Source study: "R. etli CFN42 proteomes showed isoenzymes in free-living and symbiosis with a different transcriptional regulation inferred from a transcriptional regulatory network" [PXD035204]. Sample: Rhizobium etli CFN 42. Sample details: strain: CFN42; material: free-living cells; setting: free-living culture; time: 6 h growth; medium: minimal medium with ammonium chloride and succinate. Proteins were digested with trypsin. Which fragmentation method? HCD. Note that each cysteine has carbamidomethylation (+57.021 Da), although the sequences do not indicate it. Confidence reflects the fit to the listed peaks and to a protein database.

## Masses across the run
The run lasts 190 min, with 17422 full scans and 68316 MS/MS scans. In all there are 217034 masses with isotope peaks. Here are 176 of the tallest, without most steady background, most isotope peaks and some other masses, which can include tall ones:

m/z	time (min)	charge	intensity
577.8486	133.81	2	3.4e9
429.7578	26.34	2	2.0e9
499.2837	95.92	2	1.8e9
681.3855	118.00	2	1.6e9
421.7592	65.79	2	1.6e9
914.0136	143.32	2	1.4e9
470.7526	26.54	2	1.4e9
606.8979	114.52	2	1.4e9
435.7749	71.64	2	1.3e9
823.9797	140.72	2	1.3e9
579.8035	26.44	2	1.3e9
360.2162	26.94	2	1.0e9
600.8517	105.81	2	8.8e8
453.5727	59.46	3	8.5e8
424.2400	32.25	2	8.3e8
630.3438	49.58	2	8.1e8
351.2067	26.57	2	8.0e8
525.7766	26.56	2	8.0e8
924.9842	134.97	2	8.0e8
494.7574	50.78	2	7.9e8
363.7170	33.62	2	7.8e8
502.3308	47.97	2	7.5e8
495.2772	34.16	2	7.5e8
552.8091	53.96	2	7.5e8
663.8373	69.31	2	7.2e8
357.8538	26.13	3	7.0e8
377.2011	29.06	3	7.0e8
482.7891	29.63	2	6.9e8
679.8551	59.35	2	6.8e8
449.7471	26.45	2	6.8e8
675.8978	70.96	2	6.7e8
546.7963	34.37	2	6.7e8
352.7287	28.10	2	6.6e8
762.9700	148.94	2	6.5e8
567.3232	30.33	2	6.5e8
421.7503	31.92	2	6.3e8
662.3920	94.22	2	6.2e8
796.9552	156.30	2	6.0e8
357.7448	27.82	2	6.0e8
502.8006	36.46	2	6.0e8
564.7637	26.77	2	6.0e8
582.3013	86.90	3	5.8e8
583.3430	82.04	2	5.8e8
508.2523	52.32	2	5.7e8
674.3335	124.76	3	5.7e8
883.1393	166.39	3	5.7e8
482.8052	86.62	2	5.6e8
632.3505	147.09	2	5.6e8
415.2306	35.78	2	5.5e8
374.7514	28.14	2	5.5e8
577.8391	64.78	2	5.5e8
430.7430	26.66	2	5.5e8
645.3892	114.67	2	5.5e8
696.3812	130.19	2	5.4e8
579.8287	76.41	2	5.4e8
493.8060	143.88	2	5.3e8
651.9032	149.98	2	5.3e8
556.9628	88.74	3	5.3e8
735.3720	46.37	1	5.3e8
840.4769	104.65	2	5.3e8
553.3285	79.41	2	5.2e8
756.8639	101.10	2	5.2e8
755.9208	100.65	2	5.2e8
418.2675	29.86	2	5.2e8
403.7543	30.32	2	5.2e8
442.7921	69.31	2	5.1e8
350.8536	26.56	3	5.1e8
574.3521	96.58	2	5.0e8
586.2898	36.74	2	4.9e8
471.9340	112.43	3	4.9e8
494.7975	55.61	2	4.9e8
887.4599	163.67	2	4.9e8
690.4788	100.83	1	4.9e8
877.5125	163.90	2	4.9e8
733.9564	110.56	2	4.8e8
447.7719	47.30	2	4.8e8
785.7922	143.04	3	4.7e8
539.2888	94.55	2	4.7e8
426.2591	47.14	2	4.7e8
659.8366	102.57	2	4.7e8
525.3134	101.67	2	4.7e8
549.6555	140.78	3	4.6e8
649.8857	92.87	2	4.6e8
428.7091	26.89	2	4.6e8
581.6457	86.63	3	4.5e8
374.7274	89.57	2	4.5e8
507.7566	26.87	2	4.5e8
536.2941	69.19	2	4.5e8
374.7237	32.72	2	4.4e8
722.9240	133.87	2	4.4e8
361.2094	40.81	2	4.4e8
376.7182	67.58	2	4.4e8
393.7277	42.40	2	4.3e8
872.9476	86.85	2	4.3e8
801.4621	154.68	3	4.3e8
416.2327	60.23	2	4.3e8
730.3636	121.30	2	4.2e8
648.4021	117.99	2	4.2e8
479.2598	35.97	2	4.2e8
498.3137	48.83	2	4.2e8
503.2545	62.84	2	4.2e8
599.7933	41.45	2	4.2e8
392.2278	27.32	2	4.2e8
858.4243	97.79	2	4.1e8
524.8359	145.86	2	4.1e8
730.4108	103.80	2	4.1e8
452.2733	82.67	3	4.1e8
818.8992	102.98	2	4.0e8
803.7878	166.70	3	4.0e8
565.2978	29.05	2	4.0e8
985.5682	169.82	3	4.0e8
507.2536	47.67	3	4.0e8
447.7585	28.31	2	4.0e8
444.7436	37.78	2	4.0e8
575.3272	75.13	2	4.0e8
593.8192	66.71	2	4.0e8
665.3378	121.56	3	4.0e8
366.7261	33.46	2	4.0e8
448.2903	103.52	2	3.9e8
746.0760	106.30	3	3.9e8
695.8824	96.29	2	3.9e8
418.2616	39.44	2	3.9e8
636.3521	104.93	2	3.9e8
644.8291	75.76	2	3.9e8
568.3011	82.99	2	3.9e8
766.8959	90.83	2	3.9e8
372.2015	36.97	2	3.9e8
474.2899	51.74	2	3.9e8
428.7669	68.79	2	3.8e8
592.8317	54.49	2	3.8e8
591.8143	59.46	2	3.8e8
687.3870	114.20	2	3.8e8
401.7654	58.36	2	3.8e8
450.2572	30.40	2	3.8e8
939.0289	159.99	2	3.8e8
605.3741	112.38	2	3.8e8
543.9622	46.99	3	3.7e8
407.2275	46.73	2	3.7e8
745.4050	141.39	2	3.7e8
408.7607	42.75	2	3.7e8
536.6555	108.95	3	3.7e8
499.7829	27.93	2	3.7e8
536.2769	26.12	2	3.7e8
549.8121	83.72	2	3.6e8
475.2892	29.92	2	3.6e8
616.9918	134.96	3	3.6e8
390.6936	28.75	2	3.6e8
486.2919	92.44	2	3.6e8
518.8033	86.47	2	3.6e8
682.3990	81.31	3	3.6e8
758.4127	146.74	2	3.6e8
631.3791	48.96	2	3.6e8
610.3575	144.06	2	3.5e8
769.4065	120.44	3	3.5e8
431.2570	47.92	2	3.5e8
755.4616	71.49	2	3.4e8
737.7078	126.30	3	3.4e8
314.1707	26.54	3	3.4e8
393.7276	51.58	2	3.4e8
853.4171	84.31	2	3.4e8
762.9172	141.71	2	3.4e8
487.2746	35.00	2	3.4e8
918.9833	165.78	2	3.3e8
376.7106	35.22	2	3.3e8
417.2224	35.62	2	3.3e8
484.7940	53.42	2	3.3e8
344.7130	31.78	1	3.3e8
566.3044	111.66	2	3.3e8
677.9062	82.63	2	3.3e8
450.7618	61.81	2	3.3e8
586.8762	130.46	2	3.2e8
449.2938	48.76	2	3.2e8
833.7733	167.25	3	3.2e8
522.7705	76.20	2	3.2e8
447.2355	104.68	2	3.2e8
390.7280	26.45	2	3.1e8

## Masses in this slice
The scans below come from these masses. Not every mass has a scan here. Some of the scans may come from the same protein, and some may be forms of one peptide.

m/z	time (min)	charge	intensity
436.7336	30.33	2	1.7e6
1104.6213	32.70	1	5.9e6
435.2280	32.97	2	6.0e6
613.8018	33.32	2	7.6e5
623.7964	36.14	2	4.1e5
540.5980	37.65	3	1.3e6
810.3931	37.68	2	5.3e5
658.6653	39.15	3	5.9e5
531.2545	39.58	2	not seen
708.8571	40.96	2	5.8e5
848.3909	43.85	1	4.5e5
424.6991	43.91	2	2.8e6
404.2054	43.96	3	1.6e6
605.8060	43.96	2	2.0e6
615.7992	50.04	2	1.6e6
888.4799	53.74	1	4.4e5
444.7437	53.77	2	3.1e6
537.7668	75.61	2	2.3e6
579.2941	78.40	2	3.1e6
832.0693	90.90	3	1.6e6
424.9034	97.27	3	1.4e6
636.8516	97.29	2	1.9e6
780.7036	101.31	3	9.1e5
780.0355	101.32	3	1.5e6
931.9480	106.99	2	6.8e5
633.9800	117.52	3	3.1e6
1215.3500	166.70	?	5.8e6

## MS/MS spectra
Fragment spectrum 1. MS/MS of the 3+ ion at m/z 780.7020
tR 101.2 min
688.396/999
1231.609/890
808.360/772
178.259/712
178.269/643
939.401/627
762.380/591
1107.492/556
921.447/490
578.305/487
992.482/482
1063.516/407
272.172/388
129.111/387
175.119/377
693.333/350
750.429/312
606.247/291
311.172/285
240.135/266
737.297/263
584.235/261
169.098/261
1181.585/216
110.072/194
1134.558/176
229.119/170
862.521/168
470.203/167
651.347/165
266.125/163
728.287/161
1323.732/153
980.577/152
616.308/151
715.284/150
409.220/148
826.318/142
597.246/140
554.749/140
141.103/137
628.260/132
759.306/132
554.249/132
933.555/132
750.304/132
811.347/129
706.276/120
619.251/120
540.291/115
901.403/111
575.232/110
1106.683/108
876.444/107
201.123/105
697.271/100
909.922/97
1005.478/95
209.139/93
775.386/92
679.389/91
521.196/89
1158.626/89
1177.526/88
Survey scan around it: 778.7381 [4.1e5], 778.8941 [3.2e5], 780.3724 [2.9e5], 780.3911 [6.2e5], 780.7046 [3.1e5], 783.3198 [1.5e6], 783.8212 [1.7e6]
Peak annotations: 175.12: y1, 578.31: y5, 693.33: y6, 808.36: y7, 921.45: y8, 992.48: y9, 1063.52: y10, 1134.56: y11, 1231.61: y12, 616.31: y12++, 229.12: b2, 811.35: b7, 939.40: b8, 470.20: b8++, 1107.49: b10, 554.25: b10++, 201.12: a2, 141.10: internal PA-CO, 169.10: internal PA, 240.14: internal APA, 266.13: internal HQ, 311.17: internal APAA, 110.07: imm(H), 554.75: b10++ isotope
Leading candidate: IDEMGHQQPAPAAAIDDGAFQR isolated at M+2
Certainty: 99%
Protein: Hemagglutinin protein (RHE_CH00555, Q2KCR3)

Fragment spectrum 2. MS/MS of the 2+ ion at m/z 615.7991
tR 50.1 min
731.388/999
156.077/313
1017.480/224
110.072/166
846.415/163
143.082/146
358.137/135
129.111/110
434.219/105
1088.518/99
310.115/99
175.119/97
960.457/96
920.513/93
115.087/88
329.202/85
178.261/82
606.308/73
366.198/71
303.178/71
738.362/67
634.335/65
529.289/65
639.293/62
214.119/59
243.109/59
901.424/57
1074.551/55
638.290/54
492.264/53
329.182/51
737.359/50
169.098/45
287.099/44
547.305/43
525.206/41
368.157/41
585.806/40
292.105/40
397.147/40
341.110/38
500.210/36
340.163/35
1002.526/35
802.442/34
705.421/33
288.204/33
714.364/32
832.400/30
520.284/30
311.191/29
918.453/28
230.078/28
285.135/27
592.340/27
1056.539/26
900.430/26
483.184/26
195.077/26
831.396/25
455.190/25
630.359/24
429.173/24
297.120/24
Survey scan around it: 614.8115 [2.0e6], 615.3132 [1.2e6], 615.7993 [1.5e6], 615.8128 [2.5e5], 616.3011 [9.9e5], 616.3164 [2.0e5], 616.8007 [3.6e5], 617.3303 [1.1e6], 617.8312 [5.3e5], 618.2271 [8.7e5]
Peak annotations: 175.12: y1, 303.18: y2, 434.22: y3, 547.31: y4, 634.34: y5, 731.39: y6, 366.20: y6++, 846.42: y7, 960.46: y8, 1017.48: y9, 1088.52: y10, 143.08: b2, 214.12: b3, 500.21: b6, 529.29: y4-H2O, 714.36: y6-NH3, 368.16: b5-NH3, 483.18: b6-NH3, 115.09: a2, 230.08: internal ND, 243.11: internal AGN, 287.10: internal GND, 358.14: internal AGND
Leading candidate: AAAGNDPSLMQR
Certainty: 99%
Protein: Hemagglutinin protein (RHE_CH00555, Q2KCR3)

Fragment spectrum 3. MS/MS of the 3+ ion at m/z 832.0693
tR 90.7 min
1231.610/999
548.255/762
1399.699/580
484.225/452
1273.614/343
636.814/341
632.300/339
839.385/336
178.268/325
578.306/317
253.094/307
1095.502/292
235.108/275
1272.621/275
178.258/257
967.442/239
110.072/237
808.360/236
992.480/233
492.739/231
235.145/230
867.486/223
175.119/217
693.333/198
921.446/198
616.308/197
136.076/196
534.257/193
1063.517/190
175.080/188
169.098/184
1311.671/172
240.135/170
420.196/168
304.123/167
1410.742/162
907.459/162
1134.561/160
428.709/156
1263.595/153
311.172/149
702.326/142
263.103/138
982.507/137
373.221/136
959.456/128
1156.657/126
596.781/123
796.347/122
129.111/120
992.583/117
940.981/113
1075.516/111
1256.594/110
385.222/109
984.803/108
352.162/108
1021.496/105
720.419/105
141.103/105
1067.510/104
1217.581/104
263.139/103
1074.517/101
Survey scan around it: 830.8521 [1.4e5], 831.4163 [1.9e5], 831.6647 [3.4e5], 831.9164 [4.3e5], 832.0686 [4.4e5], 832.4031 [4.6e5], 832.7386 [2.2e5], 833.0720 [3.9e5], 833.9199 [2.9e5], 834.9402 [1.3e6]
Peak annotations: 175.12: y1, 578.31: y5, 693.33: y6, 808.36: y7, 921.45: y8, 992.48: y9, 1063.52: y10, 1134.56: y11, 1231.61: y12, 616.31: y12++, 1399.70: y14, 385.22: b3, 702.33: b6, 839.39: b7, 420.20: b7++, 967.44: b8, 484.23: b8++, 1095.50: b9, 548.26: b9++, 596.78: b10++, 1263.60: b11, 632.30: b11++, 1067.51: a9, 141.10: internal PA-CO, 169.10: internal PA, 240.14: internal APA, 311.17: internal APAA, 110.07: imm(H)
Leading candidate: RIDEMGHQQPAPAAAIDDGAFQR
Certainty: 99%
Protein: Hemagglutinin protein (RHE_CH00555, Q2KCR3)

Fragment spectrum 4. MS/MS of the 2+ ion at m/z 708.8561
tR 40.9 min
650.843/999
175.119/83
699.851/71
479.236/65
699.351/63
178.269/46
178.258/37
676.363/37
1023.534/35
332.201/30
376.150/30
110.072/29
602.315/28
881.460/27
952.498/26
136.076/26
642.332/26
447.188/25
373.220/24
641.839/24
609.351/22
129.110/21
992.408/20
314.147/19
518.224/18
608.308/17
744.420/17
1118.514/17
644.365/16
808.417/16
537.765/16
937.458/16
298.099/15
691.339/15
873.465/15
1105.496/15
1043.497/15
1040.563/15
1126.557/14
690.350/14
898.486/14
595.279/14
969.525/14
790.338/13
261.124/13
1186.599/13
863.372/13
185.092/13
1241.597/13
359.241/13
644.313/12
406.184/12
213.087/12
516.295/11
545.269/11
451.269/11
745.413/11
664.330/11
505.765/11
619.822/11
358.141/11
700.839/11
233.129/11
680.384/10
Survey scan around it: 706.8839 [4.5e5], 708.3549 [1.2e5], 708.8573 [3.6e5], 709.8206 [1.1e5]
Peak annotations: 175.12: y1, 373.22: y3, 898.49: y8, 969.53: y9, 1040.56: y10, 602.32: y11++, 650.84: y12++, 213.09: b2, 376.15: b3, 447.19: b4, 518.22: b5, 790.34: b8, 1043.50: b10, 1241.60: b12, 609.35: y5-NH3, 680.38: y6-NH3, 881.46: y8-NH3, 952.50: y9-NH3, 1023.53: y10-NH3, 1186.60: y11-NH3, 641.84: y12-H2O++, 642.33: y12-NH3++, 358.14: b3-H2O, 185.09: a2, 699.35: precursor-H2O++, 233.13: internal PY-CO, 261.12: internal PY, 136.08: imm(Y), 699.85: precursor-H2O++ isotope
Leading candidate: DPYAASNAPRPTR isolated at M+1
Certainty: 99%
Protein: Hemagglutinin protein (RHE_CH00555, Q2KCR3)

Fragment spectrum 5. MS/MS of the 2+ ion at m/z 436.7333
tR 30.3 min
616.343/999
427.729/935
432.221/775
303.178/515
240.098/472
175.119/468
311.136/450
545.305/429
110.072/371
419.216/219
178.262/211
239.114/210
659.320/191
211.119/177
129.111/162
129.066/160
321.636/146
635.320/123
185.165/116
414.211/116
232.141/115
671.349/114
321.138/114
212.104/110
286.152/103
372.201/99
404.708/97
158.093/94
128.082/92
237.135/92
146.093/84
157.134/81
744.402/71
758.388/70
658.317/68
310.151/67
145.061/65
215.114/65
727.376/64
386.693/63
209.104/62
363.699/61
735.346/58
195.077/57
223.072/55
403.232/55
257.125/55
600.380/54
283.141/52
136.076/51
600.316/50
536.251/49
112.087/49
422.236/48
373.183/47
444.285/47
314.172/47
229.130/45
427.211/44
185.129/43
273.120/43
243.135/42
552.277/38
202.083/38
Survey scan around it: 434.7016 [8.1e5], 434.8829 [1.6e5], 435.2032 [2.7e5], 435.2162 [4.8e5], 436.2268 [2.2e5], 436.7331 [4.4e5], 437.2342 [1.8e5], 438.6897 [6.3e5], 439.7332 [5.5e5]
Peak annotations: 175.12: y1, 232.14: y2, 303.18: y3, 432.22: y4, 545.31: y5, 616.34: y6, 744.40: y7, 257.13: b2, 158.09: y1-NH3, 215.11: y2-NH3, 286.15: y3-NH3, 414.21: y4-H2O, 727.38: y7-NH3, 363.70: y7-H2O++, 239.11: b2-H2O, 240.10: b2-NH3, 310.15: b3-H2O, 311.14: b3-NH3, 552.28: b5-H2O, 229.13: a2, 427.73: precursor-H2O++, 129.07: internal AG, 157.13: internal AL-CO, 185.13: internal AL, 243.14: internal LE, 314.17: internal ALE, 112.09: imm(R-NH3)
Leading candidate: QQALEAGR
Certainty: 99%
Protein: Hemagglutinin protein (RHE_CH00555, Q2KCR3)

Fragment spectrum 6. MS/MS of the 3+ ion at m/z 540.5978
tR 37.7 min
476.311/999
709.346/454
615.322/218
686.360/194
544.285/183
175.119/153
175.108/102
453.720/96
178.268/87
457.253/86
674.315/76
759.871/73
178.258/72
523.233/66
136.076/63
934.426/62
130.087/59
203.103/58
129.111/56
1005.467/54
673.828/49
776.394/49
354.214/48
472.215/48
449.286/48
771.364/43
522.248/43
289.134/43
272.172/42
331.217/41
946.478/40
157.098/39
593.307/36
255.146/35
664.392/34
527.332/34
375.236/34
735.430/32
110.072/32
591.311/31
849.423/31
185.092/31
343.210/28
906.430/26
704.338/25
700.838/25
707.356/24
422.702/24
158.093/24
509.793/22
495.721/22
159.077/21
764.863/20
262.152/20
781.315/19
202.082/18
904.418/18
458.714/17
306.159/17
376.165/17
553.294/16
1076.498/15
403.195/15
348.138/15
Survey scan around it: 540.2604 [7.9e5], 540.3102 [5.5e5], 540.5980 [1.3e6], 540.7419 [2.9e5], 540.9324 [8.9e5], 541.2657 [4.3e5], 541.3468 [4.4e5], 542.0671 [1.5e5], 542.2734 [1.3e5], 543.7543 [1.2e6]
Peak annotations: 175.12: y1, 272.17: y2, 343.21: y3, 457.25: y4, 544.29: y5, 615.32: y6, 686.36: y7, 849.42: y8, 946.48: y9, 673.83: y12++, 709.35: y13++, 759.87: y14++, 203.10: b2, 674.32: b6, 771.36: b7, 934.43: b8, 1005.47: b9, 1076.50: b10, 158.09: y1-NH3, 255.15: y2-NH3, 522.25: y10-H2O++, 700.84: y13-NH3++, 185.09: b2-H2O, 458.71: b8-H2O++, 175.11: a2, 906.43: a8, 159.08: internal AS, 202.08: internal SN, 403.20: internal PYAA, 472.22: internal AERD, 136.08: imm(Y)
Leading candidate: TTAERDPYAASNAPR
Certainty: 99%
Protein: Hemagglutinin protein (RHE_CH00555, Q2KCR3)

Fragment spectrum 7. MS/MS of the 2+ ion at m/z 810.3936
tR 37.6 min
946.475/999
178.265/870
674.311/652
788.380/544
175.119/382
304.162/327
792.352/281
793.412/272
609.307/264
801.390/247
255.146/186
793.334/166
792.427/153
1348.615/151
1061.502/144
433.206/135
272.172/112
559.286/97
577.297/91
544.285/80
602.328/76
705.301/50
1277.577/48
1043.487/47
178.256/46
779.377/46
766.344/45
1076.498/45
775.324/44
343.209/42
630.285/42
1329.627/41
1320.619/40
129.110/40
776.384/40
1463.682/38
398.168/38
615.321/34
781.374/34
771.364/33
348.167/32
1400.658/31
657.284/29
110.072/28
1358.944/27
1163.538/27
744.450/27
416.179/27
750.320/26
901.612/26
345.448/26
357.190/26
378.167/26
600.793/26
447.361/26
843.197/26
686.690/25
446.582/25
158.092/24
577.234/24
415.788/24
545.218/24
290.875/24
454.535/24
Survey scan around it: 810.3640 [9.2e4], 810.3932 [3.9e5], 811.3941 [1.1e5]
Same neutral mass as scan 6, in a different charge state and at about the same time. Recurring here: scan 6's b7, b10, y1, y2, y3, y5, y6 and y9.
Peak annotations: 175.12: y1, 272.17: y2, 343.21: y3, 544.29: y5, 615.32: y6, 946.48: y9, 1061.50: y10, 609.31: y11++, 559.29: b5, 674.31: b6, 771.36: b7, 1076.50: b10, 1163.54: b11, 1277.58: b12, 1348.62: b13, 158.09: y1-NH3, 255.15: y2-NH3, 1043.49: y10-H2O, 600.79: y11-NH3++, 1329.63: y12-NH3, 1400.66: y13-NH3, 657.28: b6-NH3, 630.29: b12-H2O++, 1320.62: a13, 801.39: precursor-H2O++, 357.19: internal AER
Leading candidate: TTAERDPYAASNAPR
Certainty: 99%
Protein: Hemagglutinin protein (RHE_CH00555, Q2KCR3)

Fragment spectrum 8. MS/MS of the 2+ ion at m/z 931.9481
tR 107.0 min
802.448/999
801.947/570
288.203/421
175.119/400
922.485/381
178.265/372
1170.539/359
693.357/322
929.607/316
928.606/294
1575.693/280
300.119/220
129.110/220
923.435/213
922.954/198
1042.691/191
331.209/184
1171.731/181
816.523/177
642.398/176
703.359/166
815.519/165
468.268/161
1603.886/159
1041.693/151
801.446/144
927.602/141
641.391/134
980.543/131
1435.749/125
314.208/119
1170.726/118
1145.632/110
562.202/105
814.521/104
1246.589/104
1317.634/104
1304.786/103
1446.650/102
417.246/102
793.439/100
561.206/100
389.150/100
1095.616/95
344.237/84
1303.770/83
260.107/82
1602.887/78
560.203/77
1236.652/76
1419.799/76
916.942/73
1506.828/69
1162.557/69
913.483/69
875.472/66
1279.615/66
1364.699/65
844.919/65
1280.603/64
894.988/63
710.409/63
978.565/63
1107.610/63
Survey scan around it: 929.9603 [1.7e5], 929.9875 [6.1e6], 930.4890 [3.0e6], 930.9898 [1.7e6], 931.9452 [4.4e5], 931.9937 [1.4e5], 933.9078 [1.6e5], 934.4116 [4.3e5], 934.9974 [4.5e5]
Peak annotations: 175.12: y1, 288.20: y2, 417.25: y3, 693.36: y5, 703.36: y12++, 844.92: y15++, 1170.54: b12, 1446.65: b14, 1575.69: b15, 1317.63: y11-NH3, 923.44: precursor-NH3++
Leading candidate: SSGPEAAGLREDFEELR
Certainty: 90%
Protein: Hemagglutinin protein (RHE_CH00555, Q2KCR3)

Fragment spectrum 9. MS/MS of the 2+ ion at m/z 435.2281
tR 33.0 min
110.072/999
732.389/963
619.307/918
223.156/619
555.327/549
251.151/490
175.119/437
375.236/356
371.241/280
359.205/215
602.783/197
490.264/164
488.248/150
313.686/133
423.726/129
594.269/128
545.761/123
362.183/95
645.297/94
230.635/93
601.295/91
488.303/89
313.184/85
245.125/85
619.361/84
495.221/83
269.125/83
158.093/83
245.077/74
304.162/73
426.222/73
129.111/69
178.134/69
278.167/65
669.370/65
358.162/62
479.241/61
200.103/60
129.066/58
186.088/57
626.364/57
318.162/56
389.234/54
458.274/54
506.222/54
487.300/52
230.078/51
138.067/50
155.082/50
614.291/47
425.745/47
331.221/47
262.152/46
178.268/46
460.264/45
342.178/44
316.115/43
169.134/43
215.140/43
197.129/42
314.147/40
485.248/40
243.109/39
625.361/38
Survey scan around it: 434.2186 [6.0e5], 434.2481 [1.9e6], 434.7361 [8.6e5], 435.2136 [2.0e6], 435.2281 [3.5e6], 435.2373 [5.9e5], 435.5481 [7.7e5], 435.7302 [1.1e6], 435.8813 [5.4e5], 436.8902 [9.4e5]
Peak annotations: 175.12: y1, 262.15: y2, 375.24: y3, 490.26: y4, 619.31: y5, 732.39: y6, 251.15: b2, 495.22: b4, 158.09: y1-NH3, 245.13: y2-NH3, 601.30: y5-H2O, 362.18: b3-H2O, 223.16: a2, 426.22: precursor-H2O++, 245.08: internal ED, 358.16: internal LED, 110.07: imm(H)
Leading candidate: HLEDISR
Certainty: 99%
Protein: Hemagglutinin protein (RHE_CH00555, Q2KCR3)
Probable co-eluting peptide: AGANPVPSR [z=2] - 129.07: b2, 200.10: b3, 314.15: b4, 359.21: y3, 458.27: y4, 555.33: y5, 669.37: y6

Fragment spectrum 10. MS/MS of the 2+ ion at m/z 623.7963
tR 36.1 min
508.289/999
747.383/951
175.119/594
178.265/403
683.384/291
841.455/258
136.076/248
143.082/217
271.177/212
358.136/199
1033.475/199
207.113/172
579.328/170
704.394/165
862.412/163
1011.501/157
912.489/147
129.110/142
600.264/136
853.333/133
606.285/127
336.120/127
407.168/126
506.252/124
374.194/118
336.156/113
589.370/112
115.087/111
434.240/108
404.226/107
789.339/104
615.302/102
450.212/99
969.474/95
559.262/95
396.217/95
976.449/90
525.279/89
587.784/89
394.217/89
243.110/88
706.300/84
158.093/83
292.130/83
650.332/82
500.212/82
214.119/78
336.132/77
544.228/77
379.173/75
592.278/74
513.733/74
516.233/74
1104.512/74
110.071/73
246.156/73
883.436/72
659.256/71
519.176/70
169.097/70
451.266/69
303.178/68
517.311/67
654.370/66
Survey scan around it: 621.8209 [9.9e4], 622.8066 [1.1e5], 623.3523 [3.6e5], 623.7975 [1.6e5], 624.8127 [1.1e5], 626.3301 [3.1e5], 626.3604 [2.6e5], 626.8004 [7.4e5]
Against scan 2, this peptide measures about 15.99 Da heavier. The peaks in common include that scan's b2, b3, b6, y1 and y2. Moved by the same mass, divided by the ion's charge: scan 2's y3 to 450.21, y5 to 650.33, y6 to 747.38, y6++ to 374.19, y7 to 862.41.
Peak annotations: 175.12: y1, 303.18: y2, 450.21: y3, 650.33: y5, 747.38: y6, 374.19: y6++, 862.41: y7, 976.45: y8, 1033.48: y9, 1104.51: y10, 143.08: b2, 214.12: b3, 500.21: b6, 158.09: y1-NH3, 683.38: y6-CH4SO, 969.47: y9-CH4SO, 115.09: a2, 243.11: internal AGN, 358.14: internal AGND
Leading candidate: AAAGNDPSLM[Oxidation]QR
Certainty: 99%
Protein: Hemagglutinin protein (RHE_CH00555, Q2KCR3)
Probable co-eluting peptide: AYGADNHLGTAR [z=2] - 246.16: y2, 292.13: b3, 404.23: y4, 517.31: y5, 654.37: y6, 883.44: y8, 1011.50: y10

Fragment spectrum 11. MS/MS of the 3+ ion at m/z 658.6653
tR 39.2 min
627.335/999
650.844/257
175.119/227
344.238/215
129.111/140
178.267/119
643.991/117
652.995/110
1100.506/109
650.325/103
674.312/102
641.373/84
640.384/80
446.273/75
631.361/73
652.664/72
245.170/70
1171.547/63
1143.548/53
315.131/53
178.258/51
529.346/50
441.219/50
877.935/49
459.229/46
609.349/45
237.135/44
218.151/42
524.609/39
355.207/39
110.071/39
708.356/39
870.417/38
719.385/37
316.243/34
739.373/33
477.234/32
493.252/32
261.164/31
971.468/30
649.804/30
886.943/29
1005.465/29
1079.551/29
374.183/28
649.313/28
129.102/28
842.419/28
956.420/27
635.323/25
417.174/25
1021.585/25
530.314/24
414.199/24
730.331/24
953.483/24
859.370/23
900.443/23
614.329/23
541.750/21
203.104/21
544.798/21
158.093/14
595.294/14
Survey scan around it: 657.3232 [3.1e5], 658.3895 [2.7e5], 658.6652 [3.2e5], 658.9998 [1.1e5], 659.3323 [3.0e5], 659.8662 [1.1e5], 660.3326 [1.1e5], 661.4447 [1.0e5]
Compared with scan 6, this peptide measures about 354.20 Da heavier. The peaks in common include that scan's b2, b6, b9 and y1.
Peak annotations: 175.12: y1, 650.84: y12++, 708.36: y13++, 203.10: b2, 674.31: b6, 1005.47: b9, 900.44: b17++, 158.09: y1-NH3, 355.21: y3-H2O, 609.35: y5-NH3, 842.42: y15-NH3++, 877.94: y16-NH3++, 652.66: precursor-H2O+++, 653.00: precursor-NH3+++
Leading candidate: TTAERDPYAASNAPRPTR
Certainty: 90%
Protein: Hemagglutinin protein (RHE_CH00555, Q2KCR3)

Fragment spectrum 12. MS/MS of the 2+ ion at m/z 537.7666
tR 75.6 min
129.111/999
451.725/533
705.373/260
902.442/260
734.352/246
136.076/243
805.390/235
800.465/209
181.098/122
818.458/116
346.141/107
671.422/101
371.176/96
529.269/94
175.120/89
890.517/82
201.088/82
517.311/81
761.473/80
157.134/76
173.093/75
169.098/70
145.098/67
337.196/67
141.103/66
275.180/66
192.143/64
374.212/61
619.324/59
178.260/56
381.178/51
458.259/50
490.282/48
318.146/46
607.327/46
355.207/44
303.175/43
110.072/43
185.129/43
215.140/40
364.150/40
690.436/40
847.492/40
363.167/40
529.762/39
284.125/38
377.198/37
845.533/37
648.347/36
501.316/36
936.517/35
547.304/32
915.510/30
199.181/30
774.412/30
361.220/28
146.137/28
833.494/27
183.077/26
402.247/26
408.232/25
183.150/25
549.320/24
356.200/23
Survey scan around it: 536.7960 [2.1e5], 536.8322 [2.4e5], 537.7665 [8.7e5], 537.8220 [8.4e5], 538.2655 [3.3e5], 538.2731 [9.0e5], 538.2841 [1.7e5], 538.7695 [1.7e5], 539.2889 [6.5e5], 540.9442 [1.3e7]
Peak annotations: 175.12: y1, 377.20: y3, 490.28: y4, 619.32: y5, 734.35: y6, 805.39: y7, 902.44: y8, 451.73: y8++, 173.09: b2, 145.10: a2, 284.13: internal PAD
Leading candidate: ATPADELAMR
Certainty: 99%
Protein: Hemagglutinin protein (RHE_CH00555, Q2KCR3)

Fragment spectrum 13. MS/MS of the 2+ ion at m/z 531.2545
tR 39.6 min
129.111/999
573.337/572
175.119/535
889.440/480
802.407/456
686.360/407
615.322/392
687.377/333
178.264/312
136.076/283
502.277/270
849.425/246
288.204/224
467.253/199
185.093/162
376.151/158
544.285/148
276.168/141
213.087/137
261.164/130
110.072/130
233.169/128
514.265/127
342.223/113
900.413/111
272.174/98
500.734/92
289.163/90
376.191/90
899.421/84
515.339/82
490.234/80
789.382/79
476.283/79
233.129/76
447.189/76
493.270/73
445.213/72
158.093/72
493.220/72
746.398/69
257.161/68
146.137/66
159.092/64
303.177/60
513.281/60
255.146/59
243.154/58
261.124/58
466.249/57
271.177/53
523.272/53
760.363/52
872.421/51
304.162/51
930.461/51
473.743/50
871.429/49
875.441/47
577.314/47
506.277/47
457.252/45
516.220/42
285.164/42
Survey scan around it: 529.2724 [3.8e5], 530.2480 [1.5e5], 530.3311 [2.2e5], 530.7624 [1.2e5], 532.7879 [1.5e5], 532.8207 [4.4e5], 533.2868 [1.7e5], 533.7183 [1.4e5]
Relative to scan 6, the neutral mass is about 558.28 Da lighter. Shared peaks include scan 6's y1, y2, y4, y5, y6, y7 and y8. Shifted by that mass: that scan's b7 to 213.09 (b2 here), b8 to 376.15 (b3 here), b9 to 447.19 (b4 here).
Peak annotations: 175.12: y1, 272.17: y2, 457.25: y4, 544.29: y5, 615.32: y6, 686.36: y7, 849.43: y8, 473.74: y9++, 213.09: b2, 376.15: b3, 447.19: b4, 158.09: y1-NH3, 255.15: y2-NH3, 185.09: a2, 490.23: internal PYAAS, 136.08: imm(Y)
Leading candidate: DPYAASNAPR
Certainty: 99%
Protein: Hemagglutinin protein (RHE_CH00555, Q2KCR3)

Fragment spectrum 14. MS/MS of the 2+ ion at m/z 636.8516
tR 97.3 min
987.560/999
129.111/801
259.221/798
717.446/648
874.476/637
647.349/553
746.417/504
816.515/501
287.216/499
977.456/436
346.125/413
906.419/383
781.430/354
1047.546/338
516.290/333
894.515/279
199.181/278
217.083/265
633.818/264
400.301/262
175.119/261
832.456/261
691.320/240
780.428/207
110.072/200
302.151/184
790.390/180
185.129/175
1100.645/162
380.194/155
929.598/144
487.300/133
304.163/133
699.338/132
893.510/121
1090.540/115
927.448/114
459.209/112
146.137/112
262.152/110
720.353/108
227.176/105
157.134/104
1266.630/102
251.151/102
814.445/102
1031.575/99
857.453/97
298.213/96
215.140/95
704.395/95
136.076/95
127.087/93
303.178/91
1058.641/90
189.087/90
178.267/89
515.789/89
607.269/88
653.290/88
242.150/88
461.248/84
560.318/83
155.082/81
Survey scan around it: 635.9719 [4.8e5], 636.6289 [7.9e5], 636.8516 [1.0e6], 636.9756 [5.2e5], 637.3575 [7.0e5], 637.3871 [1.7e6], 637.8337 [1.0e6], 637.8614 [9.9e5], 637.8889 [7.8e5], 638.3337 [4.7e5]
Peak annotations: 175.12: y1, 304.16: y2, 780.43: y6, 893.51: y7, 515.79: y8++, 380.19: b3, 215.14: a2, 110.07: imm(H), 136.08: imm(Y)
Leading candidate: LEHLSYLLER
Certainty: 90%
Protein: Hemagglutinin protein (RHE_CH00555, Q2KCR3)
Probable co-eluting peptide: LAIAGELTEDSR [z=2] - 185.13: b2, 262.15: y2, 298.21: b3, 607.27: y5, 720.35: y6, 906.42: y8, 977.46: y9, 1090.54: y10

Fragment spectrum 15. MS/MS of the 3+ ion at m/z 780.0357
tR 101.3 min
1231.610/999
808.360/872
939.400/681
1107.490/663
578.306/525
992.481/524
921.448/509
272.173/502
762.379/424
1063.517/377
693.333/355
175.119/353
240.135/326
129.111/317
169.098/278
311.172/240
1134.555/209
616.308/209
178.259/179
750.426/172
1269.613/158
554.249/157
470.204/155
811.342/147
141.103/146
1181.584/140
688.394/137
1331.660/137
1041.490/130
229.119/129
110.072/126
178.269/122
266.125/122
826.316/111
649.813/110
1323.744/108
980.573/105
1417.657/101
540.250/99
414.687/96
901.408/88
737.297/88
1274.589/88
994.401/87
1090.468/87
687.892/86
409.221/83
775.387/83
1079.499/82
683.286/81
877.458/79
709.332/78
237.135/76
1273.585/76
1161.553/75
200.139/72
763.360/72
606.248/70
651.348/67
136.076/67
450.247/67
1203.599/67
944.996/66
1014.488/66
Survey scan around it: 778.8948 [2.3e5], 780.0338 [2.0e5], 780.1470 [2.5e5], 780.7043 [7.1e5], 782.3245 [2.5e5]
Against scan 3, this peptide measures about 156.10 Da lighter. Recurring here: scan 3's y6, y7, y8, y9, y10, y11, y12 and y12++. Moved by the same mass, divided by the ion's charge: scan 3's b3 to 229.12 (b2 here), b7 to 683.29 (b6 here), b8 to 811.34 (b7 here), b9 to 939.40 (b8 here), b9++ to 470.20 (b8++ here).
Peak annotations: 175.12: y1, 450.25: y3, 578.31: y5, 693.33: y6, 808.36: y7, 921.45: y8, 992.48: y9, 1063.52: y10, 1134.56: y11, 1231.61: y12, 616.31: y12++, 229.12: b2, 683.29: b6, 811.34: b7, 939.40: b8, 470.20: b8++, 1107.49: b10, 554.25: b10++, 1417.66: b14, 709.33: b14++, 1090.47: b10-NH3, 1079.50: a10, 141.10: internal PA-CO, 169.10: internal PA, 240.14: internal APA, 266.13: internal HQ, 311.17: internal APAA, 110.07: imm(H)
Leading candidate: IDEMGHQQPAPAAAIDDGAFQR
Certainty: 99%
Protein: Hemagglutinin protein (RHE_CH00555, Q2KCR3)

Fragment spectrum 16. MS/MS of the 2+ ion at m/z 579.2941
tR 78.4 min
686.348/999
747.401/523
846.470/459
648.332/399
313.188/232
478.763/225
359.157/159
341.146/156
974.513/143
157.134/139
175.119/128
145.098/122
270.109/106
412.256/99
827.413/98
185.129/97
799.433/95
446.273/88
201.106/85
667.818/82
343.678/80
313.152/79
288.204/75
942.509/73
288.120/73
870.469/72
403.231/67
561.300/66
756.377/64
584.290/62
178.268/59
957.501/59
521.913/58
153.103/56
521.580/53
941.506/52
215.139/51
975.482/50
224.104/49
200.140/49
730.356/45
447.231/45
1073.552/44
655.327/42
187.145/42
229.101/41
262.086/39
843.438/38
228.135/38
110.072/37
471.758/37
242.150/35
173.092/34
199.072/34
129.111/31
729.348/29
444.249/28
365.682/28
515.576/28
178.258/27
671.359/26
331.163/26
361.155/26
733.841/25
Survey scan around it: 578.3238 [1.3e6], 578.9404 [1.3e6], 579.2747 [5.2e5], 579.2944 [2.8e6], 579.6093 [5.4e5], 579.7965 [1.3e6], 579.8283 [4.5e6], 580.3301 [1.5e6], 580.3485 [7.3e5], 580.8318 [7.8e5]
Peak annotations: 175.12: y1, 403.23: y3, 686.35: y6, 343.68: y6++, 799.43: y7, 870.47: y8, 941.51: y9, 288.12: b3, 359.16: b4, 199.07: b2-H2O, 270.11: b3-H2O, 341.15: b4-H2O, 331.16: a4
Leading candidate: ESAAIPADLDR
Certainty: 99%
Protein: Hemagglutinin protein (RHE_CH00555, Q2KCR3)
Probable co-eluting peptide: ALQVVSDTVAR [z=2] - 185.13: b2, 313.19: b3, 412.26: b4, 446.27: y4, 561.30: y5, 648.33: y6, 747.40: y7, 846.47: y8

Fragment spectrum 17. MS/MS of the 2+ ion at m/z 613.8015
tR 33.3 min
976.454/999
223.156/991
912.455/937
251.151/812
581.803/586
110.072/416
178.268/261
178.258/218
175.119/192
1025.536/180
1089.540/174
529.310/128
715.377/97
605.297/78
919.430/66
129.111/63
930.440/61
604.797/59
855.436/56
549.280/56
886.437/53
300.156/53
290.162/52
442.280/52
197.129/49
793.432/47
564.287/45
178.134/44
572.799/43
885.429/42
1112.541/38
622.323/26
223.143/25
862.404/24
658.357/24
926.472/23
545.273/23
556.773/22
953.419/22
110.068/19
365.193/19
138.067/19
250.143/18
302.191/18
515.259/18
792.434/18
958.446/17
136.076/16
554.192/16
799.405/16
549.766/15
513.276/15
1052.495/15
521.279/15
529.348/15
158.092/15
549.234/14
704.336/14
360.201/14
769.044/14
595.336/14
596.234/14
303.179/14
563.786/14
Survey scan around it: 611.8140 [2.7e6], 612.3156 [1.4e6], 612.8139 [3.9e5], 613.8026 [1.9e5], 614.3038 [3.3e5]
Peak annotations: 175.12: y1, 442.28: y4, 529.31: y5, 658.36: y6, 715.38: y7, 862.40: y8, 919.43: y9, 976.45: y10, 1089.54: y11, 545.27: y11++, 251.15: b2, 365.19: b4, 953.42: b10, 1052.50: b11, 158.09: y1-NH3, 855.44: y9-CH4SO, 912.46: y10-CH4SO, 958.45: y10-H2O, 1025.54: y11-CH4SO, 513.28: y11-CH4SO++, 290.16: b3-H2O, 223.16: a2, 581.80: precursor-CH4SO++, 604.80: precursor-H2O++, 605.30: precursor-NH3++, 110.07: imm(H)
Leading candidate: HIGGM[Oxidation]GESPAVR
Certainty: 99%
Protein: Hemagglutinin protein (RHE_CH00555, Q2KCR3)

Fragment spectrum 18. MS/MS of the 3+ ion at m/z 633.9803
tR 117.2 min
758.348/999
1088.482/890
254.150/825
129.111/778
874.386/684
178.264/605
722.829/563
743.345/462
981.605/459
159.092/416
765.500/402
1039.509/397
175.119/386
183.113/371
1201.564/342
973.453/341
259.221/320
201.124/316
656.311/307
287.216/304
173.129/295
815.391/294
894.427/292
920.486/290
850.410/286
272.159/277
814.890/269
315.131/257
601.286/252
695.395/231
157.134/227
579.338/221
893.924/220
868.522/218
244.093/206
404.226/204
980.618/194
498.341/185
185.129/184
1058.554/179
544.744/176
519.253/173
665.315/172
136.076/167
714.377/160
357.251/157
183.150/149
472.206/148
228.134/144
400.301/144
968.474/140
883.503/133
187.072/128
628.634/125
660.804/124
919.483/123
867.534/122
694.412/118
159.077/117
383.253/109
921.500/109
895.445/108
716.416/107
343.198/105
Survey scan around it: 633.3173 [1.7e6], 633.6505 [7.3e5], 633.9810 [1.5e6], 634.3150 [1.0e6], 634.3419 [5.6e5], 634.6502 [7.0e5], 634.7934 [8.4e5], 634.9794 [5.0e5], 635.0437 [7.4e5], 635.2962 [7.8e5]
Peak annotations: 175.12: y1, 404.23: y4, 519.25: y5, 656.31: y6, 743.35: y7, 874.39: y8, 973.45: y9, 1088.48: y10, 544.74: y10++, 1201.56: y11, 601.29: y11++, 665.32: y12++, 722.83: y13++, 758.35: y14++, 814.89: y15++, 850.41: y16++, 893.92: y17++, 201.12: b2, 272.16: b3, 183.11: b2-H2O, 254.15: b3-H2O, 173.13: a2, 157.13: internal AL-CO, 159.08: internal SA, 185.13: internal AL, 187.07: internal AD, 244.09: internal DQ, 315.13: internal ADQ, 343.20: internal SALA, 472.21: internal DQID, 815.39: y15++ isotope, 894.43: y17++ isotope
Leading candidate: LSALADQIDVMSHDAASR
Certainty: 99%
Protein: Hemagglutinin protein (RHE_CH00555, Q2KCR3)

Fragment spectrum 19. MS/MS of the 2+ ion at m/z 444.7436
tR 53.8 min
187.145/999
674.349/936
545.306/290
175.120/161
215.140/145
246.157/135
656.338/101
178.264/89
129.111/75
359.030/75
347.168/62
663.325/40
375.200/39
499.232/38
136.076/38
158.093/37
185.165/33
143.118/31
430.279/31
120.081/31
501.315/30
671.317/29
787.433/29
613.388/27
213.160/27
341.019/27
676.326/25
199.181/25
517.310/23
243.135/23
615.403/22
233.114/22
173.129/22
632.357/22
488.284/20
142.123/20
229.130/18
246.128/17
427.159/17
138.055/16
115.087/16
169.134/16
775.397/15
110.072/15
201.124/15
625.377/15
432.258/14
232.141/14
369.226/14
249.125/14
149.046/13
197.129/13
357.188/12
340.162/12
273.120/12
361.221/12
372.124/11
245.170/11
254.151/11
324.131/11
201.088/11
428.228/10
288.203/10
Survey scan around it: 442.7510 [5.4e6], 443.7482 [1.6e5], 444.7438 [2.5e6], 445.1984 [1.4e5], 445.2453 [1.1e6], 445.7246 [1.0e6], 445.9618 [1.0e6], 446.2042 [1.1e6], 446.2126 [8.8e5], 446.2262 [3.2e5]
Peak annotations: 175.12: y1, 246.16: y2, 375.20: y3, 488.28: y4, 545.31: y5, 674.35: y6, 787.43: y7, 215.14: b2, 158.09: y1-NH3, 229.13: y2-NH3, 357.19: y3-H2O, 656.34: y6-H2O, 197.13: b2-H2O, 187.15: a2, 201.09: internal EA, 243.14: internal IE
Leading candidate: TIEGLEAR
Certainty: 99%
Protein: Hemagglutinin protein (RHE_CH00555, Q2KCR3)

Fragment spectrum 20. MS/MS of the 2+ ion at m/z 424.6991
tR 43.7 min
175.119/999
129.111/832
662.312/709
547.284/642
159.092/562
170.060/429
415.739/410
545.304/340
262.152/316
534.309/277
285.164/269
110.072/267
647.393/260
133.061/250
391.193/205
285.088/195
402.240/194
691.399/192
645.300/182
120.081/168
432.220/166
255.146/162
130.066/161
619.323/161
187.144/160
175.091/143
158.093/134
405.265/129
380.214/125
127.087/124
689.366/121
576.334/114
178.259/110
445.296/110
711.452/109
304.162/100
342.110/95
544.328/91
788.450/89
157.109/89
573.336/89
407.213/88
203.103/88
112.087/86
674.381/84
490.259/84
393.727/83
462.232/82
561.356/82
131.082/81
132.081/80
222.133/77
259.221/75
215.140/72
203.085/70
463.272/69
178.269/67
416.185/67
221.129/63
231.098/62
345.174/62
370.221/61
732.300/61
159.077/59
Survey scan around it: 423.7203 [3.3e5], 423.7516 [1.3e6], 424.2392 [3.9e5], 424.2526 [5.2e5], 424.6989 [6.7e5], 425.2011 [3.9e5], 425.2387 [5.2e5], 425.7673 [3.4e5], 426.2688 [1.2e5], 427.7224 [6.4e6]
Peak annotations: 175.12: y1, 262.15: y2, 391.19: y3, 490.26: y4, 547.28: y5, 662.31: y6, 157.11: y1-H2O, 158.09: y1-NH3, 416.19: precursor-NH3++, 112.09: imm(R-NH3), 159.09: imm(W)
Leading candidate: WDGVESR
Certainty: 95%
Protein: Hemagglutinin protein (RHE_CH00555, Q2KCR3)

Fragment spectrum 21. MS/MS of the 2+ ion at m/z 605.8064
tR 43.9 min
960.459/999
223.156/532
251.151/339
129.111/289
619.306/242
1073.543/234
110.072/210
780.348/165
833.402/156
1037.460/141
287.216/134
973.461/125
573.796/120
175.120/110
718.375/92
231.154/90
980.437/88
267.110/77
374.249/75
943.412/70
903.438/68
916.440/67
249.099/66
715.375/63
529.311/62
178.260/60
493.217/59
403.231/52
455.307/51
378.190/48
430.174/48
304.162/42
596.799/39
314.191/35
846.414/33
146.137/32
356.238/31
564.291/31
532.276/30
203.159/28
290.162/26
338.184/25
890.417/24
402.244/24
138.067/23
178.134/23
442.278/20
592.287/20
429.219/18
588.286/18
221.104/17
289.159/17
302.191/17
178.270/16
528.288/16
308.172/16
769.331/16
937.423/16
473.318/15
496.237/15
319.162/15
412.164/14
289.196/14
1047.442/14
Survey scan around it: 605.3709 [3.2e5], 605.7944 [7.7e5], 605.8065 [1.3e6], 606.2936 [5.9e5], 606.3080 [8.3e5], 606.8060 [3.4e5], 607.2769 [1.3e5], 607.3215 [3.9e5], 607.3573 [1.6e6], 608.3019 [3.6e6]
Against scan 17, the neutral mass is about 15.99 Da lighter. Shared peaks include that scan's b2, y1, y4, y5 and y7. Shifted by that mass: scan 17's b10 to 937.42, y8 to 846.41, y9 to 903.44, y10 to 960.46, y11 to 1073.54.
Peak annotations: 175.12: y1, 442.28: y4, 529.31: y5, 715.38: y7, 846.41: y8, 903.44: y9, 960.46: y10, 1073.54: y11, 251.15: b2, 308.17: b3, 496.24: b5, 769.33: b8, 937.42: b10, 290.16: b3-H2O, 223.16: a2, 596.80: precursor-H2O++, 110.07: imm(H)
Leading candidate: HIGGMGESPAVR
Certainty: 99%
Protein: Hemagglutinin protein (RHE_CH00555, Q2KCR3)

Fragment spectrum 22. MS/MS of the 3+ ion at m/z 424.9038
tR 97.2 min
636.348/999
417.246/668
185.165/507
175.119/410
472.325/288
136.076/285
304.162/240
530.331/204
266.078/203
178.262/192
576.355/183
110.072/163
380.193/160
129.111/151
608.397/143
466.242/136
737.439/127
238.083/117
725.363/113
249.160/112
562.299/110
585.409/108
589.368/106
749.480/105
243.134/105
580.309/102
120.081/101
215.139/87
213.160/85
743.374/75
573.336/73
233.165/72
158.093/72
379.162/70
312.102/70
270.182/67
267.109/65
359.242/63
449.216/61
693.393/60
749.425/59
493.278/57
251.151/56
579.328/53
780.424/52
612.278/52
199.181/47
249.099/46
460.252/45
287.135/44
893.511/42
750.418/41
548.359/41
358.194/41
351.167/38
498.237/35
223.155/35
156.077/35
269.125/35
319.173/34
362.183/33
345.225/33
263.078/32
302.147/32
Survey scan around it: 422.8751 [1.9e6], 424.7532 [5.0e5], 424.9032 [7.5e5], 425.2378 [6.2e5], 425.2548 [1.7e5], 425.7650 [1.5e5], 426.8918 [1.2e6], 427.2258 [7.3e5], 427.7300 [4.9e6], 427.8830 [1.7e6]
Same neutral mass as scan 14, at another charge and at about the same time. Shared peaks include scan 14's b3, y1, y2, y6 and y7.
Peak annotations: 175.12: y1, 304.16: y2, 417.25: y3, 530.33: y4, 693.39: y5, 780.42: y6, 893.51: y7, 243.13: b2, 380.19: b3, 493.28: b4, 580.31: b5, 743.37: b6, 158.09: y1-NH3, 287.14: y2-NH3, 362.18: b3-H2O, 562.30: b5-H2O, 725.36: b6-H2O, 215.14: a2, 110.07: imm(H), 136.08: imm(Y)
Leading candidate: LEHLSYLLER
Certainty: 99%
Protein: Hemagglutinin protein (RHE_CH00555, Q2KCR3)

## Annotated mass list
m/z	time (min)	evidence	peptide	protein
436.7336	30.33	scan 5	QQALEAGR	Hemagglutinin protein (Q2KCR3)
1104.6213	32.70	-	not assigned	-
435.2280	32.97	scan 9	HLEDISR	Hemagglutinin protein (Q2KCR3)
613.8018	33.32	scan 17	HIGGM[Oxidation]GESPAVR	Hemagglutinin protein (Q2KCR3)
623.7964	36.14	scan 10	AAAGNDPSLM[Oxidation]QR	Hemagglutinin protein (Q2KCR3)
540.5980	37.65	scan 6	TTAERDPYAASNAPR	Hemagglutinin protein (Q2KCR3)
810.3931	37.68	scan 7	TTAERDPYAASNAPR	Hemagglutinin protein (Q2KCR3)
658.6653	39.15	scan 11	TTAERDPYAASNAPRPTR	Hemagglutinin protein (Q2KCR3)
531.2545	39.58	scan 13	DPYAASNAPR	Hemagglutinin protein (Q2KCR3)
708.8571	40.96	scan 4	DPYAASNAPRPTR isolated at M+1	Hemagglutinin protein (Q2KCR3)
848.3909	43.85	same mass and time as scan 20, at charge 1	WDGVESR	Hemagglutinin protein (Q2KCR3)
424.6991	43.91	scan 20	WDGVESR	Hemagglutinin protein (Q2KCR3)
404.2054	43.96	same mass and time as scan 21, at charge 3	HIGGMGESPAVR	Hemagglutinin protein (Q2KCR3)
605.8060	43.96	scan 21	HIGGMGESPAVR	Hemagglutinin protein (Q2KCR3)
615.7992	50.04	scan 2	AAAGNDPSLMQR	Hemagglutinin protein (Q2KCR3)
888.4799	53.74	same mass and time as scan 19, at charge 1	TIEGLEAR	Hemagglutinin protein (Q2KCR3)
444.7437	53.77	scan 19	TIEGLEAR	Hemagglutinin protein (Q2KCR3)
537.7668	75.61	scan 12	ATPADELAMR	Hemagglutinin protein (Q2KCR3)
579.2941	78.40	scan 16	ESAAIPADLDR	Hemagglutinin protein (Q2KCR3)
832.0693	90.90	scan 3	RIDEMGHQQPAPAAAIDDGAFQR	Hemagglutinin protein (Q2KCR3)
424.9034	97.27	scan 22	LEHLSYLLER	Hemagglutinin protein (Q2KCR3)
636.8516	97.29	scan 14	LEHLSYLLER	Hemagglutinin protein (Q2KCR3)
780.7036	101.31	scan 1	IDEMGHQQPAPAAAIDDGAFQR isolated at M+2	Hemagglutinin protein (Q2KCR3)
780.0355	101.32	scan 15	IDEMGHQQPAPAAAIDDGAFQR	Hemagglutinin protein (Q2KCR3)
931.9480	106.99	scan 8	SSGPEAAGLREDFEELR	Hemagglutinin protein (Q2KCR3)
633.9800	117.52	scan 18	LSALADQIDVMSHDAASR	Hemagglutinin protein (Q2KCR3)
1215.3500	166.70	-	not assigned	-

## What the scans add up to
- Scans 1, 2, 3, 4, 5, 6, 7, 8, 9, 10, 11, 12, 13, 14, 15, 16, 17, 18, 19, 20, 21 and 22: 17 peptides of Hemagglutinin protein (RHE_CH00555, Q2KCR3). These scans cover residues 23-30, 45-62, 79-86, 188-204, 223-229, 255-266, 317-328, 333-360, 384-393, 436-458, 503-513 and 571-577 of its 1249 residues.